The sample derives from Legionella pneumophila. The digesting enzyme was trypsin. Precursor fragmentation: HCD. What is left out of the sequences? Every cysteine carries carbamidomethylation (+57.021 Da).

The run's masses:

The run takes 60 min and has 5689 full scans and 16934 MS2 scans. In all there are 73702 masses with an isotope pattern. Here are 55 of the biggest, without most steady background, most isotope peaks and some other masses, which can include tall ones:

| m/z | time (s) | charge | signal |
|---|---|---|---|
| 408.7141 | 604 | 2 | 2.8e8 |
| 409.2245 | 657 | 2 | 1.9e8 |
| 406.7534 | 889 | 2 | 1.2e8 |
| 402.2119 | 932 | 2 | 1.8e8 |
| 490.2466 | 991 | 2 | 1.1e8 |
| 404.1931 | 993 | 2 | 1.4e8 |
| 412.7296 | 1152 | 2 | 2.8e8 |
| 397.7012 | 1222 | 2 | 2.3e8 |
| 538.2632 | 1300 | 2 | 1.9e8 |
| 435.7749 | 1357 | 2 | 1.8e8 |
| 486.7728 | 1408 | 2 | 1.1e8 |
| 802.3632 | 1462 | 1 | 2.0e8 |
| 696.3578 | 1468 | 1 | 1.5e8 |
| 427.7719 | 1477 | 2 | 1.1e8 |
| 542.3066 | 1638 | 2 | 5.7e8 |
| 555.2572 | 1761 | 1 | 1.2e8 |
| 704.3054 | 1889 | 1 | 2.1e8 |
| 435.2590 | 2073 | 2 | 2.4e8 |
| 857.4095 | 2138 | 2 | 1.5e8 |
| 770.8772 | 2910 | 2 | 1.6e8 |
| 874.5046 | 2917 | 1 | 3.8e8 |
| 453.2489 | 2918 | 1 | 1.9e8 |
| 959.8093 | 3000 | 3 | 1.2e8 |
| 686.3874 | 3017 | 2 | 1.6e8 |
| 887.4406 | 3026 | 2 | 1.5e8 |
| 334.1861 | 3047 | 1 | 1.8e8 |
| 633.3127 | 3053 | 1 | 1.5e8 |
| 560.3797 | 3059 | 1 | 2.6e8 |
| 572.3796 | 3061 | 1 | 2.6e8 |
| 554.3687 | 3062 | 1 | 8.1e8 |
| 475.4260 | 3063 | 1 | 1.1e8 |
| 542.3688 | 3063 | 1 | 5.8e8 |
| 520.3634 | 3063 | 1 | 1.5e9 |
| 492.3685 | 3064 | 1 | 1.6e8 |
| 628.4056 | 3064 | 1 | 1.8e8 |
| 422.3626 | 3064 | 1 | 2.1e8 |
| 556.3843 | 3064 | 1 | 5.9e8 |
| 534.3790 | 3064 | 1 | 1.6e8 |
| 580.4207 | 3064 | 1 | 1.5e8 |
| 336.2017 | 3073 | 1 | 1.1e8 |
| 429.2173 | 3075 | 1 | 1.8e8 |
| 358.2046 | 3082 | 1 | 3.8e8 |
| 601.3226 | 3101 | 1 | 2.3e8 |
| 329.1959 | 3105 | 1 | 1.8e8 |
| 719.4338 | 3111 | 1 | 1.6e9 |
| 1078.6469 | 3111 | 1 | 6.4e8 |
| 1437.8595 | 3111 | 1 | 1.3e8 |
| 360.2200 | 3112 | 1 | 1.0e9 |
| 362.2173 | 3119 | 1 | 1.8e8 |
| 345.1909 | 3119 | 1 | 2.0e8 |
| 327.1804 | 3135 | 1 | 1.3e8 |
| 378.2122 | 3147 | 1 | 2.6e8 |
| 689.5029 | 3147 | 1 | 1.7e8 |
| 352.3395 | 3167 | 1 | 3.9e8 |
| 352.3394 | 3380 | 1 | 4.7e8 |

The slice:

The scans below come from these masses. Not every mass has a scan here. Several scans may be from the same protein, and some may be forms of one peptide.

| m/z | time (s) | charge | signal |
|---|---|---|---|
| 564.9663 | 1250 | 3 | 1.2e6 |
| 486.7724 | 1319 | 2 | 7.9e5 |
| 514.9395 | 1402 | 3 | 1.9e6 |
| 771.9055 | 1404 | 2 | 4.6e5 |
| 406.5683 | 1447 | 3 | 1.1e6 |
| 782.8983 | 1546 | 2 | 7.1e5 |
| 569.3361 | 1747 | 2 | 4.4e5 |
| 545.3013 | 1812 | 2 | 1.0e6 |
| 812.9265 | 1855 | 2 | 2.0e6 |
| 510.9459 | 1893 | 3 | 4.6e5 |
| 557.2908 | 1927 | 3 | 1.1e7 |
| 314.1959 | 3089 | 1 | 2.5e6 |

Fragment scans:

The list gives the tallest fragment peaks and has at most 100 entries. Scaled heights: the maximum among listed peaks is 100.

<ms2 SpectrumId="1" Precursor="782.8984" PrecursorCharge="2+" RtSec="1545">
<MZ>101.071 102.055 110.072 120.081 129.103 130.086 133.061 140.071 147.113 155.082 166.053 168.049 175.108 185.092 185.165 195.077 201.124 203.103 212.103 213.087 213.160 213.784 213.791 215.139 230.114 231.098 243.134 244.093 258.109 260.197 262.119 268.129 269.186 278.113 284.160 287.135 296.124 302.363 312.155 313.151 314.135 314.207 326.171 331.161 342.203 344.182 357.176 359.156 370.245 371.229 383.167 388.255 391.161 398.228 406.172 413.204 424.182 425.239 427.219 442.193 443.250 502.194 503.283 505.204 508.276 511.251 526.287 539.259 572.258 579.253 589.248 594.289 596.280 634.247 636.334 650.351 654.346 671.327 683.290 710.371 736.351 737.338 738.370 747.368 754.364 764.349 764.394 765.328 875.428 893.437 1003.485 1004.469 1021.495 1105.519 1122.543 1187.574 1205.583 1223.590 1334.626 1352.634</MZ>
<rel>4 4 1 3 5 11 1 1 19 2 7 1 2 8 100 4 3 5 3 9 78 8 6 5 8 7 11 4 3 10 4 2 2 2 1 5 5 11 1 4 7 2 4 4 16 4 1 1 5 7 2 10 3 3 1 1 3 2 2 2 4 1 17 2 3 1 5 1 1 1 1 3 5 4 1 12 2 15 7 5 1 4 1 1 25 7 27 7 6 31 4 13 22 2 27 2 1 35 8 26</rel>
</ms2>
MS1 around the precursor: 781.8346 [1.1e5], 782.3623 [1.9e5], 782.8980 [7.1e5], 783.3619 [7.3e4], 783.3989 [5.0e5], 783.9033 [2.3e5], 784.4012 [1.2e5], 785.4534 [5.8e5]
Rank 1: VLETTQENFDQIK, firm, 99%
Source protein: Microtubule-binding protein (JBJ86_07520, A0AAN5PFR1)
Fragment assignments:
185.165,a2
213.160,b2
1223.590,y10
893.437,y7
1122.543,y9
764.394,y6
1352.634,y11
1021.495,y8
147.113,y1
503.283,y4
342.203,b3
1004.469,y8-NH3
650.351,y5
243.134,int. LE
130.086,y1-NH3
260.197,y2
388.255,y3
213.087,int. ET-H2O
1334.626,y11-H2O
185.092,int. TT-H2O
230.114,int. TQ
371.229,y3-NH3
231.098,int. ET
875.428,y7-H2O
129.103,y1-H2O
370.245,y3-H2O
203.103,int. TT
526.287,b5-H2O
215.139,int. LE-CO
326.171,int. LET-H2O
262.119,int. NF
101.071,imm. Q
1003.485,y8-H2O
244.093,int. EN
443.250,b4
102.055,imm. E
344.182,int. LET
331.161,int. TTQ
313.151,int. TTQ-H2O
212.103,int. TQ-H2O
391.161,int. ENF
258.109,int. QE
120.081,imm. F
425.239,b4-H2O
314.207,a3
505.204,int. NFDQ
654.346,b6-H2O
175.108,int. TT-CO
1105.519,y9-NH3
359.156,int. TQE
511.251,y8²⁺
357.176,int. DQI
747.368,y6-NH3
1205.583,y10-H2O

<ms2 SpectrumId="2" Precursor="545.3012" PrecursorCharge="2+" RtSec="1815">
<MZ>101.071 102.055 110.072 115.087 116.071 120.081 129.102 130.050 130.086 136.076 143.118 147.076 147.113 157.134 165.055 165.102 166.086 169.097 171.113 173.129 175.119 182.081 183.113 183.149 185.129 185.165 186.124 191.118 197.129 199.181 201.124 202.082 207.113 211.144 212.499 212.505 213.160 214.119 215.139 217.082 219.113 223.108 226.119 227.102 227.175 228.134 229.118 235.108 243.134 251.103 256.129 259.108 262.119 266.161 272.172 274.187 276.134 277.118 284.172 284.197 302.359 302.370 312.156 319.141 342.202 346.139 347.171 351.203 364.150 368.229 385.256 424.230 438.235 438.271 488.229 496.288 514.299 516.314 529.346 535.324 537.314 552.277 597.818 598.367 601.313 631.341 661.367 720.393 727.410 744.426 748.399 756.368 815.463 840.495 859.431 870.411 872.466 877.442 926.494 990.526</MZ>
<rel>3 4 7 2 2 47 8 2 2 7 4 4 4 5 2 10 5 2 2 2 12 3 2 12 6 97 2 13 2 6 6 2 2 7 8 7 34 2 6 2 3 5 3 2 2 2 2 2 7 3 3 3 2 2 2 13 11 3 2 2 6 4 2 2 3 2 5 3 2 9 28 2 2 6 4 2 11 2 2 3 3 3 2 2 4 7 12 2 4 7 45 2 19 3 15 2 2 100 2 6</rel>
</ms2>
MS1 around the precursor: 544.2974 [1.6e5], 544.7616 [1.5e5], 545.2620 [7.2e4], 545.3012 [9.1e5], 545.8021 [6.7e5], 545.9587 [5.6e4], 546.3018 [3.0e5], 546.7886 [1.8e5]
Rank 1: VIESFEPLR, firm, 99%
Source protein: Microtubule-binding protein (JBJ86_07520, A0AAN5PFR1)
Fragment assignments:
877.442,y7
185.165,a2
120.081,imm. F
748.399,y6
213.160,b2
385.256,y3
859.431,y7-H2O
183.149,int. PL-CO
661.367,y5
175.119,y1
514.299,y4
368.229,y3-NH3
211.144,int. PL
243.134,int. IE
215.139,int. IE-CO
990.526,y8
102.055,imm. E
342.202,b3
259.108,int. FE-H2O
277.118,int. FE
235.108,int. SF
207.113,int. SF-CO
346.139,int. ESF-H2O
217.082,int. ES
496.288,y4-H2O
227.102,int. EP
364.150,int. ESF
Probable co-eluting peptide: FQAIIEDVR, 2+, precursor 545.80. Ions: y2 274.187, b2 276.134, b3 347.171, y5 631.341, y6 744.426, y7 815.463

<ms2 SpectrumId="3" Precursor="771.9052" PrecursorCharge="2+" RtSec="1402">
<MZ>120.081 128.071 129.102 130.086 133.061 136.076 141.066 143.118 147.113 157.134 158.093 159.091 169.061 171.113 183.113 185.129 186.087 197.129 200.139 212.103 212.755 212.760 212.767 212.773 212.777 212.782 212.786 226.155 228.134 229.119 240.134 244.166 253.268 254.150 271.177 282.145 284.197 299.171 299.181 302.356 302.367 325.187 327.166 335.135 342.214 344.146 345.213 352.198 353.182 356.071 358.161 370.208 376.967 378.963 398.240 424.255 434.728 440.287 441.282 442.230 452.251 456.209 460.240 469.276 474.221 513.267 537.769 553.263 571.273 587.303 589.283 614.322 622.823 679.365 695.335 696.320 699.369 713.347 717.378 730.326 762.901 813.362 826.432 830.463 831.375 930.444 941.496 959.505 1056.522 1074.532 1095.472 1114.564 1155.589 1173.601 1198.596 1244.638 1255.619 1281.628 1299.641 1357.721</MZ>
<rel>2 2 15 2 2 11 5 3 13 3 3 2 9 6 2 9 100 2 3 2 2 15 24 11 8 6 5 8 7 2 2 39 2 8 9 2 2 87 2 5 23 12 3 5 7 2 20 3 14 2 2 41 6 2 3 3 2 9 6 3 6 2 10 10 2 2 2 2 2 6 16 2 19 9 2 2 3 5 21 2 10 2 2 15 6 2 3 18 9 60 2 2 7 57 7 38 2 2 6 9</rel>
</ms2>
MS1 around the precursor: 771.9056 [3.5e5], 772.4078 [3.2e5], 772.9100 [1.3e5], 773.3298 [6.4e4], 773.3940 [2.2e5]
Rank 1: ANLAVDEIKEDTPK, firm, 99%
Source protein: Microtubule-binding protein (JBJ86_07520, A0AAN5PFR1)
Fragment assignments:
186.087,b2
299.171,b3
1074.532,y9
1173.601,y10
370.208,b4
244.166,y2
1244.638,y11
717.378,y6
345.213,y3
622.823,y11²⁺
959.505,y8
589.283,y5
129.102,y1-H2O
830.463,y7
353.182,b4-NH3
147.113,y1
460.240,y4
469.276,b5
762.901,precursor-H2O²⁺
271.177,a3
169.061,b2-NH3
185.129,int. LA
679.365,y12²⁺
1357.721,y12
1056.522,y9-H2O
226.155,y2-H2O
1198.596,b11
342.214,a4
228.134,int. NL
1155.589,y10-H2O
1299.641,b12
452.251,b5-NH3
441.282,a5
171.113,int. AV
587.303,y10²⁺
713.347,b7
398.240,int. NLAV
941.496,y8-H2O
157.134,int. LA-CO
200.139,int. NL-CO
699.369,y6-H2O
352.198,b4-H2O
143.118,int. AV-CO
442.230,y4-H2O
158.093,a2
696.320,b7-NH3
358.161,int. DEI
474.221,int. KEDT
571.273,y5-H2O
284.197,int. LAV
826.432,b8
344.146,int. VDE
282.145,b3-NH3
130.086,y1-NH3
695.335,b7-H2O
1281.628,b12-H2O
537.769,y9²⁺

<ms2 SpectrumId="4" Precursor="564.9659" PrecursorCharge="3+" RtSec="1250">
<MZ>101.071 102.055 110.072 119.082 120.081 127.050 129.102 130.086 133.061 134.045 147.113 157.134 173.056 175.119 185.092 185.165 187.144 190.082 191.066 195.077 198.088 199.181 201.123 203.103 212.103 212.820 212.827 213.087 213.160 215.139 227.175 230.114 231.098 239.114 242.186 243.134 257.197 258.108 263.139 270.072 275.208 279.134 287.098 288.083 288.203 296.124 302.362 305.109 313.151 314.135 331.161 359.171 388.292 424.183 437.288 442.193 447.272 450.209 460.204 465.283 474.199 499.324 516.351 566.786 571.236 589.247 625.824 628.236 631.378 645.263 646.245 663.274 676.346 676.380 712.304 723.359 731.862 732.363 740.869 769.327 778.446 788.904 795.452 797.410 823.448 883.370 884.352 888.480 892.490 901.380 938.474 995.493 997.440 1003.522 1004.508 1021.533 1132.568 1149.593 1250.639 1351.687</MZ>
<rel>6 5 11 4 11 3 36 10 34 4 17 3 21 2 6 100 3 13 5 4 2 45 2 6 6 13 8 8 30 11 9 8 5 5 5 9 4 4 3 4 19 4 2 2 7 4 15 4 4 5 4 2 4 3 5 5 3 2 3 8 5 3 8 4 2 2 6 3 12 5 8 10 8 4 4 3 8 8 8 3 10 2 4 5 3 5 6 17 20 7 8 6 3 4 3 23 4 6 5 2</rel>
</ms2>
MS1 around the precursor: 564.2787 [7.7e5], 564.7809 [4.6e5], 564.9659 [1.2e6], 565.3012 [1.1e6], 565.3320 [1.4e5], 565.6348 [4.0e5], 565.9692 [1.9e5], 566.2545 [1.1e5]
Relative to scan 1, the neutral mass is about 128.09 Da heavier. Shared peaks include scan 1's b2 and y1. Shifted by that mass: scan 1's y2 to 388.292 (y3 here), y3 to 516.351 (y4 here), y4 to 631.378 (y5 here), y5 to 778.446 (y6 here), y6 to 892.490 (y7 here).
Rank 1: VLETTQENFDQIKK, firm, 99%
Source protein: Microtubule-binding protein (JBJ86_07520, A0AAN5PFR1)
Fragment assignments:
185.165,a2
129.102,y1-H2O
213.160,b2
1021.533,y8
892.490,y7
275.208,y2
147.113,y1
631.378,y5
215.139,int. LE-CO
120.081,imm. F
130.086,y1-NH3
778.446,y6
243.134,int. LE
740.869,y12²⁺
230.114,int. TQ
213.087,int. ET-H2O
516.351,y4
732.363,y12-H2O²⁺ M+1
676.346,y11²⁺
731.862,y12-H2O²⁺
101.071,imm. Q
1149.593,y9
185.092,int. TT-H2O
212.103,int. TQ-H2O
625.824,y10²⁺
203.103,int. TT
102.055,imm. E
1250.639,y10
242.186,int. IK
797.410,y13²⁺
231.098,int. ET
1132.568,y9-NH3
388.292,y3
258.108,int. QE
257.197,y2-H2O
566.786,y9-NH3²⁺
1003.522,y8-H2O
313.151,int. TTQ-H2O
331.161,int. TTQ
1004.508,y8-NH3
499.324,y4-NH3
460.204,int. ETTQ
788.904,y13-NH3²⁺
1351.687,y11

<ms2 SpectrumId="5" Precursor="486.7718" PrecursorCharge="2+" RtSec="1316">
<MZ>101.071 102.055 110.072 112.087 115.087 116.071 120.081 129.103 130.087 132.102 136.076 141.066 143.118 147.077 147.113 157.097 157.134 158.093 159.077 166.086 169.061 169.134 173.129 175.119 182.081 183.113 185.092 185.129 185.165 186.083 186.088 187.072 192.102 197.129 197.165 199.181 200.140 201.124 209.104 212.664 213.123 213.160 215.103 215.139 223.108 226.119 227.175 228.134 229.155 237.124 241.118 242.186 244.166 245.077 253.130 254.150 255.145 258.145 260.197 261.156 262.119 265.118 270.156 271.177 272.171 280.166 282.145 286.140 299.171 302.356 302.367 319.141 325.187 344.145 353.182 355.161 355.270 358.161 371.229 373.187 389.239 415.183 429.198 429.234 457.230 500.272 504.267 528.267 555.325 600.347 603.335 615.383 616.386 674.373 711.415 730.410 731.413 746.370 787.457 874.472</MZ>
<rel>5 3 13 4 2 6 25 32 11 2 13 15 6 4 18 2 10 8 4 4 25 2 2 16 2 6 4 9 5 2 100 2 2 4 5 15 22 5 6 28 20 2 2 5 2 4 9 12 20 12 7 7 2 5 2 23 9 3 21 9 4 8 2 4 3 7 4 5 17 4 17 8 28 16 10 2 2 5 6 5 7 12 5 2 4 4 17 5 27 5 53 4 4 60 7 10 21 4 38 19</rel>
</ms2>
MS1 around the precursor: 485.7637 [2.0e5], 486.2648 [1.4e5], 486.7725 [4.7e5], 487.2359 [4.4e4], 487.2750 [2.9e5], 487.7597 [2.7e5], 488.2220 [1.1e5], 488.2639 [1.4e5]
Relative to scan 3, the neutral mass is about 570.27 Da lighter. The peaks in common include scan 3's b2, b3 and y1. Moved by the same mass: scan 3's y7 to 260.197 (y2 here), y8 to 389.239 (y3 here), y9 to 504.267 (y4 here), y10 to 603.335 (y5 here), y11 to 674.373 (y6 here).
Rank 1: ANLAVDEIK, firm, 99%
Source protein: Microtubule-binding protein (JBJ86_07520, A0AAN5PFR1)
Fragment assignments:
186.088,b2
674.373,y6
603.335,y5
787.457,y7
129.103,y1-H2O
169.061,b2-NH3
260.197,y2
147.113,y1
504.267,y4
299.171,b3
344.145,int. VDE
415.183,int. AVDE
130.087,y1-NH3
353.182,b4-NH3
158.093,a2
242.186,y2-H2O
389.239,y3
371.229,y3-H2O
358.161,int. DEI
286.140,int. AVD
457.230,int. VDEI
282.145,b3-NH3
271.177,a3
102.055,imm. E

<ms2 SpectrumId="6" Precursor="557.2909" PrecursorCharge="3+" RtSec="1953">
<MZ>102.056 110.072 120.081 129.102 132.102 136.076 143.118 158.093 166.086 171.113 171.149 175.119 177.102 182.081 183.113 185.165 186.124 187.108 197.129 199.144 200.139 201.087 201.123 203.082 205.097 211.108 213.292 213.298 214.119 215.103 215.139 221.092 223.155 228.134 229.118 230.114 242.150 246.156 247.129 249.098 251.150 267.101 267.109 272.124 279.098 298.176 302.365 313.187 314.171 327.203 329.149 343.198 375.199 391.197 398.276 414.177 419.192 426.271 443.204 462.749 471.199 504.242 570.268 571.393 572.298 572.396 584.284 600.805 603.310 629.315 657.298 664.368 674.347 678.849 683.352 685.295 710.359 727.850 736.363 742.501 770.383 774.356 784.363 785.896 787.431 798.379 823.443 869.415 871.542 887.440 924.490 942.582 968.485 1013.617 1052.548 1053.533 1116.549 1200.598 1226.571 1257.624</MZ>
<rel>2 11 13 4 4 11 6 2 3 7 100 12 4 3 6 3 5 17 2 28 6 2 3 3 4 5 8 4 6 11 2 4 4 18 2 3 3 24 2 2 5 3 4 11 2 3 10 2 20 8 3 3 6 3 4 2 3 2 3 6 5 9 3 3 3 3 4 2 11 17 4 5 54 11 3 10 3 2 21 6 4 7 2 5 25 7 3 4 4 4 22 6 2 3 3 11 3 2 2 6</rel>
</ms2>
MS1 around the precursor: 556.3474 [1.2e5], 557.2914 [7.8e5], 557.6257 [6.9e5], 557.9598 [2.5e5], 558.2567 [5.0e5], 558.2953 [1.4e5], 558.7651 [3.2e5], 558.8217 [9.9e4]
Rank 1: LNLNVTQLSDHIM[Oxidation]R, tentative, 60%
Source protein: Microtubule-binding protein (JBJ86_07520, A0AAN5PFR1), if the peptide is right
Fragment assignments:
228.134,b2
175.119,y1
110.072,imm. H
774.356,y6
200.139,a2
211.108,b2-NH3
770.383,y13-NH3²⁺
887.440,y7
572.298,y4
710.359,y6-CH4SO
823.443,y7-CH4SO
1116.549,y9
1052.548,y9-CH4SO
158.093,y1-NH3

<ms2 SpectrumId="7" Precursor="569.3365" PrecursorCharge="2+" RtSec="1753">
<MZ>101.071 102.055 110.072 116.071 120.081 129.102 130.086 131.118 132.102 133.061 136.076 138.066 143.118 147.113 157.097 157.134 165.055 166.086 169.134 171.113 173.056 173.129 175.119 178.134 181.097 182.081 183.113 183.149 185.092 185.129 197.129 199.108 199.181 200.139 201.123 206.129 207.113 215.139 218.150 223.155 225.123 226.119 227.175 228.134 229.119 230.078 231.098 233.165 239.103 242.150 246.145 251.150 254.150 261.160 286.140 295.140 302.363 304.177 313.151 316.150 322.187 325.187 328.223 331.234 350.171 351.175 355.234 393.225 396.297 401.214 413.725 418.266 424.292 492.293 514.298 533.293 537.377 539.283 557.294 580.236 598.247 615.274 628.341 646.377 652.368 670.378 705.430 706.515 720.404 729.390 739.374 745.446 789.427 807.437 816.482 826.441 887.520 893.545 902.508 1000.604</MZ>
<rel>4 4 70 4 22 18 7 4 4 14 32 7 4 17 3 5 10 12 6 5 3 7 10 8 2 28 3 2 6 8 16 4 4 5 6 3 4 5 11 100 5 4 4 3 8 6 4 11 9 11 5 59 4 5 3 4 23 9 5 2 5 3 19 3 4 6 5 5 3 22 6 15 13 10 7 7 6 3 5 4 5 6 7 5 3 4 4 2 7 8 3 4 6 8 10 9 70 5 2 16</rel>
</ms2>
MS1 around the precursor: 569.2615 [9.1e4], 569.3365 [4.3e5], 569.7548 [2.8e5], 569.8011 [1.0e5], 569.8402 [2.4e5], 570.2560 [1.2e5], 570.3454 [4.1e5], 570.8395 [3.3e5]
Rank 1: HIAAVIDSLAK, firm, 99%
Source protein: Microtubule-binding protein (JBJ86_07520, A0AAN5PFR1)
Fragment assignments:
223.155,a2
887.520,y9
110.072,imm. H
251.150,b2
129.102,y1-H2O
147.113,y1
1000.604,y10
418.266,y4
218.150,y2
242.150,int. AAV
816.482,y8
492.293,b5
304.177,b3-H2O
807.437,b8
185.129,int. IA
229.119,int. ID
130.086,y1-NH3
720.404,b7
533.293,y5
789.427,b8-H2O
201.123,y2-NH3
157.134,int. IA-CO
393.225,b4
322.187,b3
171.113,int. AV
355.234,int. IAAV
646.377,y6
200.139,y2-H2O
745.446,y7
143.118,int. AV-CO
331.234,y3
902.508,b9-H2O
316.150,int. IDS

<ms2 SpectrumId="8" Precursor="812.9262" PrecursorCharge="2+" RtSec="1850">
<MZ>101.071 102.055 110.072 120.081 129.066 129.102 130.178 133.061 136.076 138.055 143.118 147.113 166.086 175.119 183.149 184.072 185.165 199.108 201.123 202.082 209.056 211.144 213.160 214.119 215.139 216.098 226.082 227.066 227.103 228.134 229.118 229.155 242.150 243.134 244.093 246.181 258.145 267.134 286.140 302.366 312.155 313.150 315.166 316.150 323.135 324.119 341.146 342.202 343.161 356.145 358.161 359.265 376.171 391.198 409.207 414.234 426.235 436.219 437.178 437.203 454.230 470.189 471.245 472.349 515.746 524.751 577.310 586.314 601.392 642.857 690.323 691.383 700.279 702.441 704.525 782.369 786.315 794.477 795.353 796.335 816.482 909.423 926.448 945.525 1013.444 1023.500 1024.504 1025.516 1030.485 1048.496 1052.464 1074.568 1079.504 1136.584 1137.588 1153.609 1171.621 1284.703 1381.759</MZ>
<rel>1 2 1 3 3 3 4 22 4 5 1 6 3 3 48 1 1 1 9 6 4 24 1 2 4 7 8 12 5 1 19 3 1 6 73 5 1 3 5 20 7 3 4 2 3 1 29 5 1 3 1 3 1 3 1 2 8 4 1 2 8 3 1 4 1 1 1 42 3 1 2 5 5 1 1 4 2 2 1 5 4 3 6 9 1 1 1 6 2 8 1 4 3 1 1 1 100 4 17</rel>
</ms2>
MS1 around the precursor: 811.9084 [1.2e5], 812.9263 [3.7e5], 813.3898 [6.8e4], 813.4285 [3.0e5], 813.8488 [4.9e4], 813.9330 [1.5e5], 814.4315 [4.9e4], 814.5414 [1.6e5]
Rank 1: DQPLPEENTEILVK, firm, 99%
Source protein: Microtubule-binding protein (JBJ86_07520, A0AAN5PFR1)
Fragment assignments:
1171.621,y10
244.093,b2
183.149,int. PL-CO
586.314,y10²⁺
341.146,b3
211.144,int. PL
1381.759,y12
227.066,b2-NH3
945.525,y8
454.230,b4
226.082,b2-H2O
426.235,a4
216.098,a2
147.113,y1
243.134,int. EI
691.383,y12²⁺
700.279,int. PEENTE
227.103,int. PE
246.181,y2
1074.568,y9
816.482,y7
1284.703,y11
472.349,y4
436.219,b4-H2O
215.139,int. EI-CO
601.392,y5
229.155,y2-NH3
313.150,a3
129.102,y1-H2O
359.265,y3
470.189,int. PEEN
356.145,int. PEE
323.135,b3-H2O
437.203,b4-NH3
102.055,imm. E
199.108,int. PE-CO
101.071,imm. Q
185.165,int. LV-CO
213.160,int. LV
702.441,y6
642.857,y11²⁺
1153.609,y10-H2O
577.310,y10-H2O²⁺
324.119,b3-NH3

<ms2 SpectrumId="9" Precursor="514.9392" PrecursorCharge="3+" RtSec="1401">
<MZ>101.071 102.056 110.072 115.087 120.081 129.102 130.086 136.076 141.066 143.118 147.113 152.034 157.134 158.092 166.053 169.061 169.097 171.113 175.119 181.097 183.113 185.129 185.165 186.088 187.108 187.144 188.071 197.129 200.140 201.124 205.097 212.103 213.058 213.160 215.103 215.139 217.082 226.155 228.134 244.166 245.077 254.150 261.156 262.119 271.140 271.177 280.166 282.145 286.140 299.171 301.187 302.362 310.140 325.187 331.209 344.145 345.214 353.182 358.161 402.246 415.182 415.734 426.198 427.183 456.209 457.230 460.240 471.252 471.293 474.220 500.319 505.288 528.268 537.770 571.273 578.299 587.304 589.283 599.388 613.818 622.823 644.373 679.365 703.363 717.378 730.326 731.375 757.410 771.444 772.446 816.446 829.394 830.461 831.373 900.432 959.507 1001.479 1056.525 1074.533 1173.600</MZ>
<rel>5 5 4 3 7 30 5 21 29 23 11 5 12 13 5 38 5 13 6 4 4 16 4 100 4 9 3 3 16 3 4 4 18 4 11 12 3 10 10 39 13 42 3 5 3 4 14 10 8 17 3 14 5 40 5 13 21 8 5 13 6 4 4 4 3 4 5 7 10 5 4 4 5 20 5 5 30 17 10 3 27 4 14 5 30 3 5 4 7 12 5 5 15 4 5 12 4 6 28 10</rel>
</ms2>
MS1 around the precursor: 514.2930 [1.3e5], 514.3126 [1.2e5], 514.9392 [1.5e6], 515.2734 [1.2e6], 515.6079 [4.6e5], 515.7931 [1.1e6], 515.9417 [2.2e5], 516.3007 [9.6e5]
Same neutral mass as scan 3, in a different charge state and at about the same time. Shared peaks include scan 3's y7, y8, y9, y9²⁺, y10, y10²⁺, y11²⁺ and y12²⁺.
Rank 1: ANLAVDEIKEDTPK, firm, 99%
Source protein: Microtubule-binding protein (JBJ86_07520, A0AAN5PFR1)
Fragment assignments:
186.088,b2
244.166,y2
169.061,b2-NH3
717.378,y6
587.304,y10²⁺
129.102,y1-H2O
1074.533,y9
622.823,y11²⁺
143.118,int. AV-CO
345.214,y3
537.770,y9²⁺
299.171,b3
589.283,y5
185.129,int. LA
200.140,int. NL-CO
830.461,y7
679.365,y12²⁺
171.113,int. AV
344.145,int. VDE
158.092,a2
245.077,int. DE
959.507,y8
157.134,int. LA-CO
147.113,y1
215.103,int. VD
228.134,int. NL
1173.600,y10
282.145,b3-NH3
226.155,y2-H2O
286.140,y5-H2O²⁺
353.182,b4-NH3
471.252,y8-H2O²⁺
415.182,int. AVDE
1056.525,y9-H2O
102.056,imm. E
130.086,y1-NH3
474.220,int. KEDT
578.299,y10-H2O²⁺
571.273,y5-H2O
358.161,int. DEI
460.240,y4
415.734,y7²⁺
187.108,int. VD-CO
271.177,a3
457.230,int. VDEI
217.082,int. DT
613.818,y11-H2O²⁺

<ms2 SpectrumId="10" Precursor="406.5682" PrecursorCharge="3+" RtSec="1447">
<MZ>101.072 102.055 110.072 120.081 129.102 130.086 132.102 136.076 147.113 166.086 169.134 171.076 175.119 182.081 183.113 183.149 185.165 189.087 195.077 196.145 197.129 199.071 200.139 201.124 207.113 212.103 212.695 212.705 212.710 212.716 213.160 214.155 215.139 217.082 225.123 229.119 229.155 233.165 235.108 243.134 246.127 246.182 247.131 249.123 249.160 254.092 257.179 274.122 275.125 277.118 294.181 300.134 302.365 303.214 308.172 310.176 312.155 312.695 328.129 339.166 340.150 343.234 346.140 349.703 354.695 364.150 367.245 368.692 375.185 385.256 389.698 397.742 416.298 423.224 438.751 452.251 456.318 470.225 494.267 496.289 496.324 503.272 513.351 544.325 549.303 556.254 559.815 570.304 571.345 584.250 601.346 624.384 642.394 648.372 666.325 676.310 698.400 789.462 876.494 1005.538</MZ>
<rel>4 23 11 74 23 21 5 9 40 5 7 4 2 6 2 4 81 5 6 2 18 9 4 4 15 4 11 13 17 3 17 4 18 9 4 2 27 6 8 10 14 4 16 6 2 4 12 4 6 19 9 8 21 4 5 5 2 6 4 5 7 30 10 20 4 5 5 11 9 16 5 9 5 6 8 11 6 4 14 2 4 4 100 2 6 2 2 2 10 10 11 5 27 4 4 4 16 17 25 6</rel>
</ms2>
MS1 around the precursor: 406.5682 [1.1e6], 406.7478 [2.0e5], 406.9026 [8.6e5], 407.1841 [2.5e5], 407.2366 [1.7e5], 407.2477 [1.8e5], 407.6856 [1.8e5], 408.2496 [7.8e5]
Relative to scan 2, the neutral mass is about 128.09 Da heavier. The peaks in common include that scan's b2. Shifted by that mass: scan 2's y1 to 303.214 (y2 here), y3 to 513.351 (y4 here), y4 to 642.394 (y5 here), y5 to 789.462 (y6 here), y6 to 876.494 (y7 here).
Rank 1: VIESFEPLRK, firm, 99%
Source protein: Microtubule-binding protein (JBJ86_07520, A0AAN5PFR1)
Fragment assignments:
513.351,y4
185.165,a2
120.081,imm. F
147.113,y1
642.394,y5
876.494,y7
129.102,y1-H2O
102.055,imm. E
130.086,y1-NH3
277.118,int. FE
215.139,int. IE-CO
213.160,b2
789.462,y6
207.113,int. SF-CO
494.267,y8-H2O²⁺
257.179,y4²⁺
346.140,int. ESF-H2O
243.134,int. IE
199.071,int. ES-H2O
217.082,int. ES
438.751,y7²⁺
235.108,int. SF
1005.538,y8
312.695,y5-H2O²⁺
249.123,int. FE-CO
364.150,int. ESF
416.298,y3
367.245,int. PLR
189.087,int. ES-CO
624.384,y5-H2O
200.139,y3-NH3²⁺
303.214,y2
225.123,int. IE-H2O
496.324,y4-NH3
503.272,y8²⁺
559.815,y9²⁺
496.289,int. EPLR

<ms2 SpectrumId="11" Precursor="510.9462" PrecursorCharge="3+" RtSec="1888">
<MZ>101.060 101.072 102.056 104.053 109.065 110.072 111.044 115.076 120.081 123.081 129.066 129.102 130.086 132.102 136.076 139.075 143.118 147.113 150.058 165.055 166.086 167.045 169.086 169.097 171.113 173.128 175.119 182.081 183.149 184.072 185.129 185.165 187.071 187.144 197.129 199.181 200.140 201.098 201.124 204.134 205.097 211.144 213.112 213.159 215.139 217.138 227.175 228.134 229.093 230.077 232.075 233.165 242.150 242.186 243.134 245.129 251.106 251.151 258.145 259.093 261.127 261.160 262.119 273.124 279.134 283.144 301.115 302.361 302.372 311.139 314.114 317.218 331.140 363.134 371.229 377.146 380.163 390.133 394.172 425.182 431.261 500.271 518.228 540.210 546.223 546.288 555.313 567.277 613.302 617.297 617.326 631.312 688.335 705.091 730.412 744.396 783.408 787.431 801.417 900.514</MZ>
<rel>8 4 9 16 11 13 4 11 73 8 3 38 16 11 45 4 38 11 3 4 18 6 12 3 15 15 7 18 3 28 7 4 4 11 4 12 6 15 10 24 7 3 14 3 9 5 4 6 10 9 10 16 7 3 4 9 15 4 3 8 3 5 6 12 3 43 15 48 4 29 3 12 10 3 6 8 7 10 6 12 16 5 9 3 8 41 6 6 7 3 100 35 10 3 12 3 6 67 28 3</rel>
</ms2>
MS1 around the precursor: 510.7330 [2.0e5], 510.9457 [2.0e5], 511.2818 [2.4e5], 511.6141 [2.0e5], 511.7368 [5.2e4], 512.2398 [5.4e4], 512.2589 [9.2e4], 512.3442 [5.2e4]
Rank 1: LKEEMIGLADNLGK, firm, 99%
Source protein: Microtubule-binding protein (JBJ86_07520, A0AAN5PFR1)
Fragment assignments:
617.326,y6
787.431,y8
546.288,y5
129.102,y1-H2O
631.312,b5
801.417,b7
204.134,y2
431.261,y4
104.053,imm. M
130.086,y1-NH3
301.115,int. ADN
730.412,y7
317.218,y3
147.113,y1
390.133,int. EEM
102.056,imm. E
518.228,int. KEEM
613.302,b5-H2O
242.150,int. GLA
371.229,b3
783.408,b7-H2O
500.271,b4
900.514,y9
744.396,b6
242.186,b2

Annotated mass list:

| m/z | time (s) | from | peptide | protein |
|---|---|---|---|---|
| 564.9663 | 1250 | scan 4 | VLETTQENFDQIKK | Microtubule-binding protein (A0AAN5PFR1) |
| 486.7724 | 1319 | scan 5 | ANLAVDEIK | Microtubule-binding protein (A0AAN5PFR1) |
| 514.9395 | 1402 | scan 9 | ANLAVDEIKEDTPK | Microtubule-binding protein (A0AAN5PFR1) |
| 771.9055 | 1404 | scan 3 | ANLAVDEIKEDTPK | Microtubule-binding protein (A0AAN5PFR1) |
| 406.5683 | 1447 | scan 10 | VIESFEPLRK | Microtubule-binding protein (A0AAN5PFR1) |
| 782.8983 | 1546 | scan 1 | VLETTQENFDQIK | Microtubule-binding protein (A0AAN5PFR1) |
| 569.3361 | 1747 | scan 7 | HIAAVIDSLAK | Microtubule-binding protein (A0AAN5PFR1) |
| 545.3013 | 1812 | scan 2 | VIESFEPLR | Microtubule-binding protein (A0AAN5PFR1) |
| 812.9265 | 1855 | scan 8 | DQPLPEENTEILVK | Microtubule-binding protein (A0AAN5PFR1) |
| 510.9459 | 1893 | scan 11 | LKEEMIGLADNLGK | Microtubule-binding protein (A0AAN5PFR1) |
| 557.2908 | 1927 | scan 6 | LNLNVTQLSDHIM[Oxidation]R (uncertain) | Microtubule-binding protein (A0AAN5PFR1), if the peptide is right |
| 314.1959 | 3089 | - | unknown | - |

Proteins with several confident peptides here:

- Scans 1, 2, 3, 4, 5, 7, 8, 9, 10 and 11: 9 peptides of Microtubule-binding protein (JBJ86_07520, A0AAN5PFR1). These scans cover residues 7-34, 38-62 and 137-160 of its 405 residues. Scan 6 may belong here too.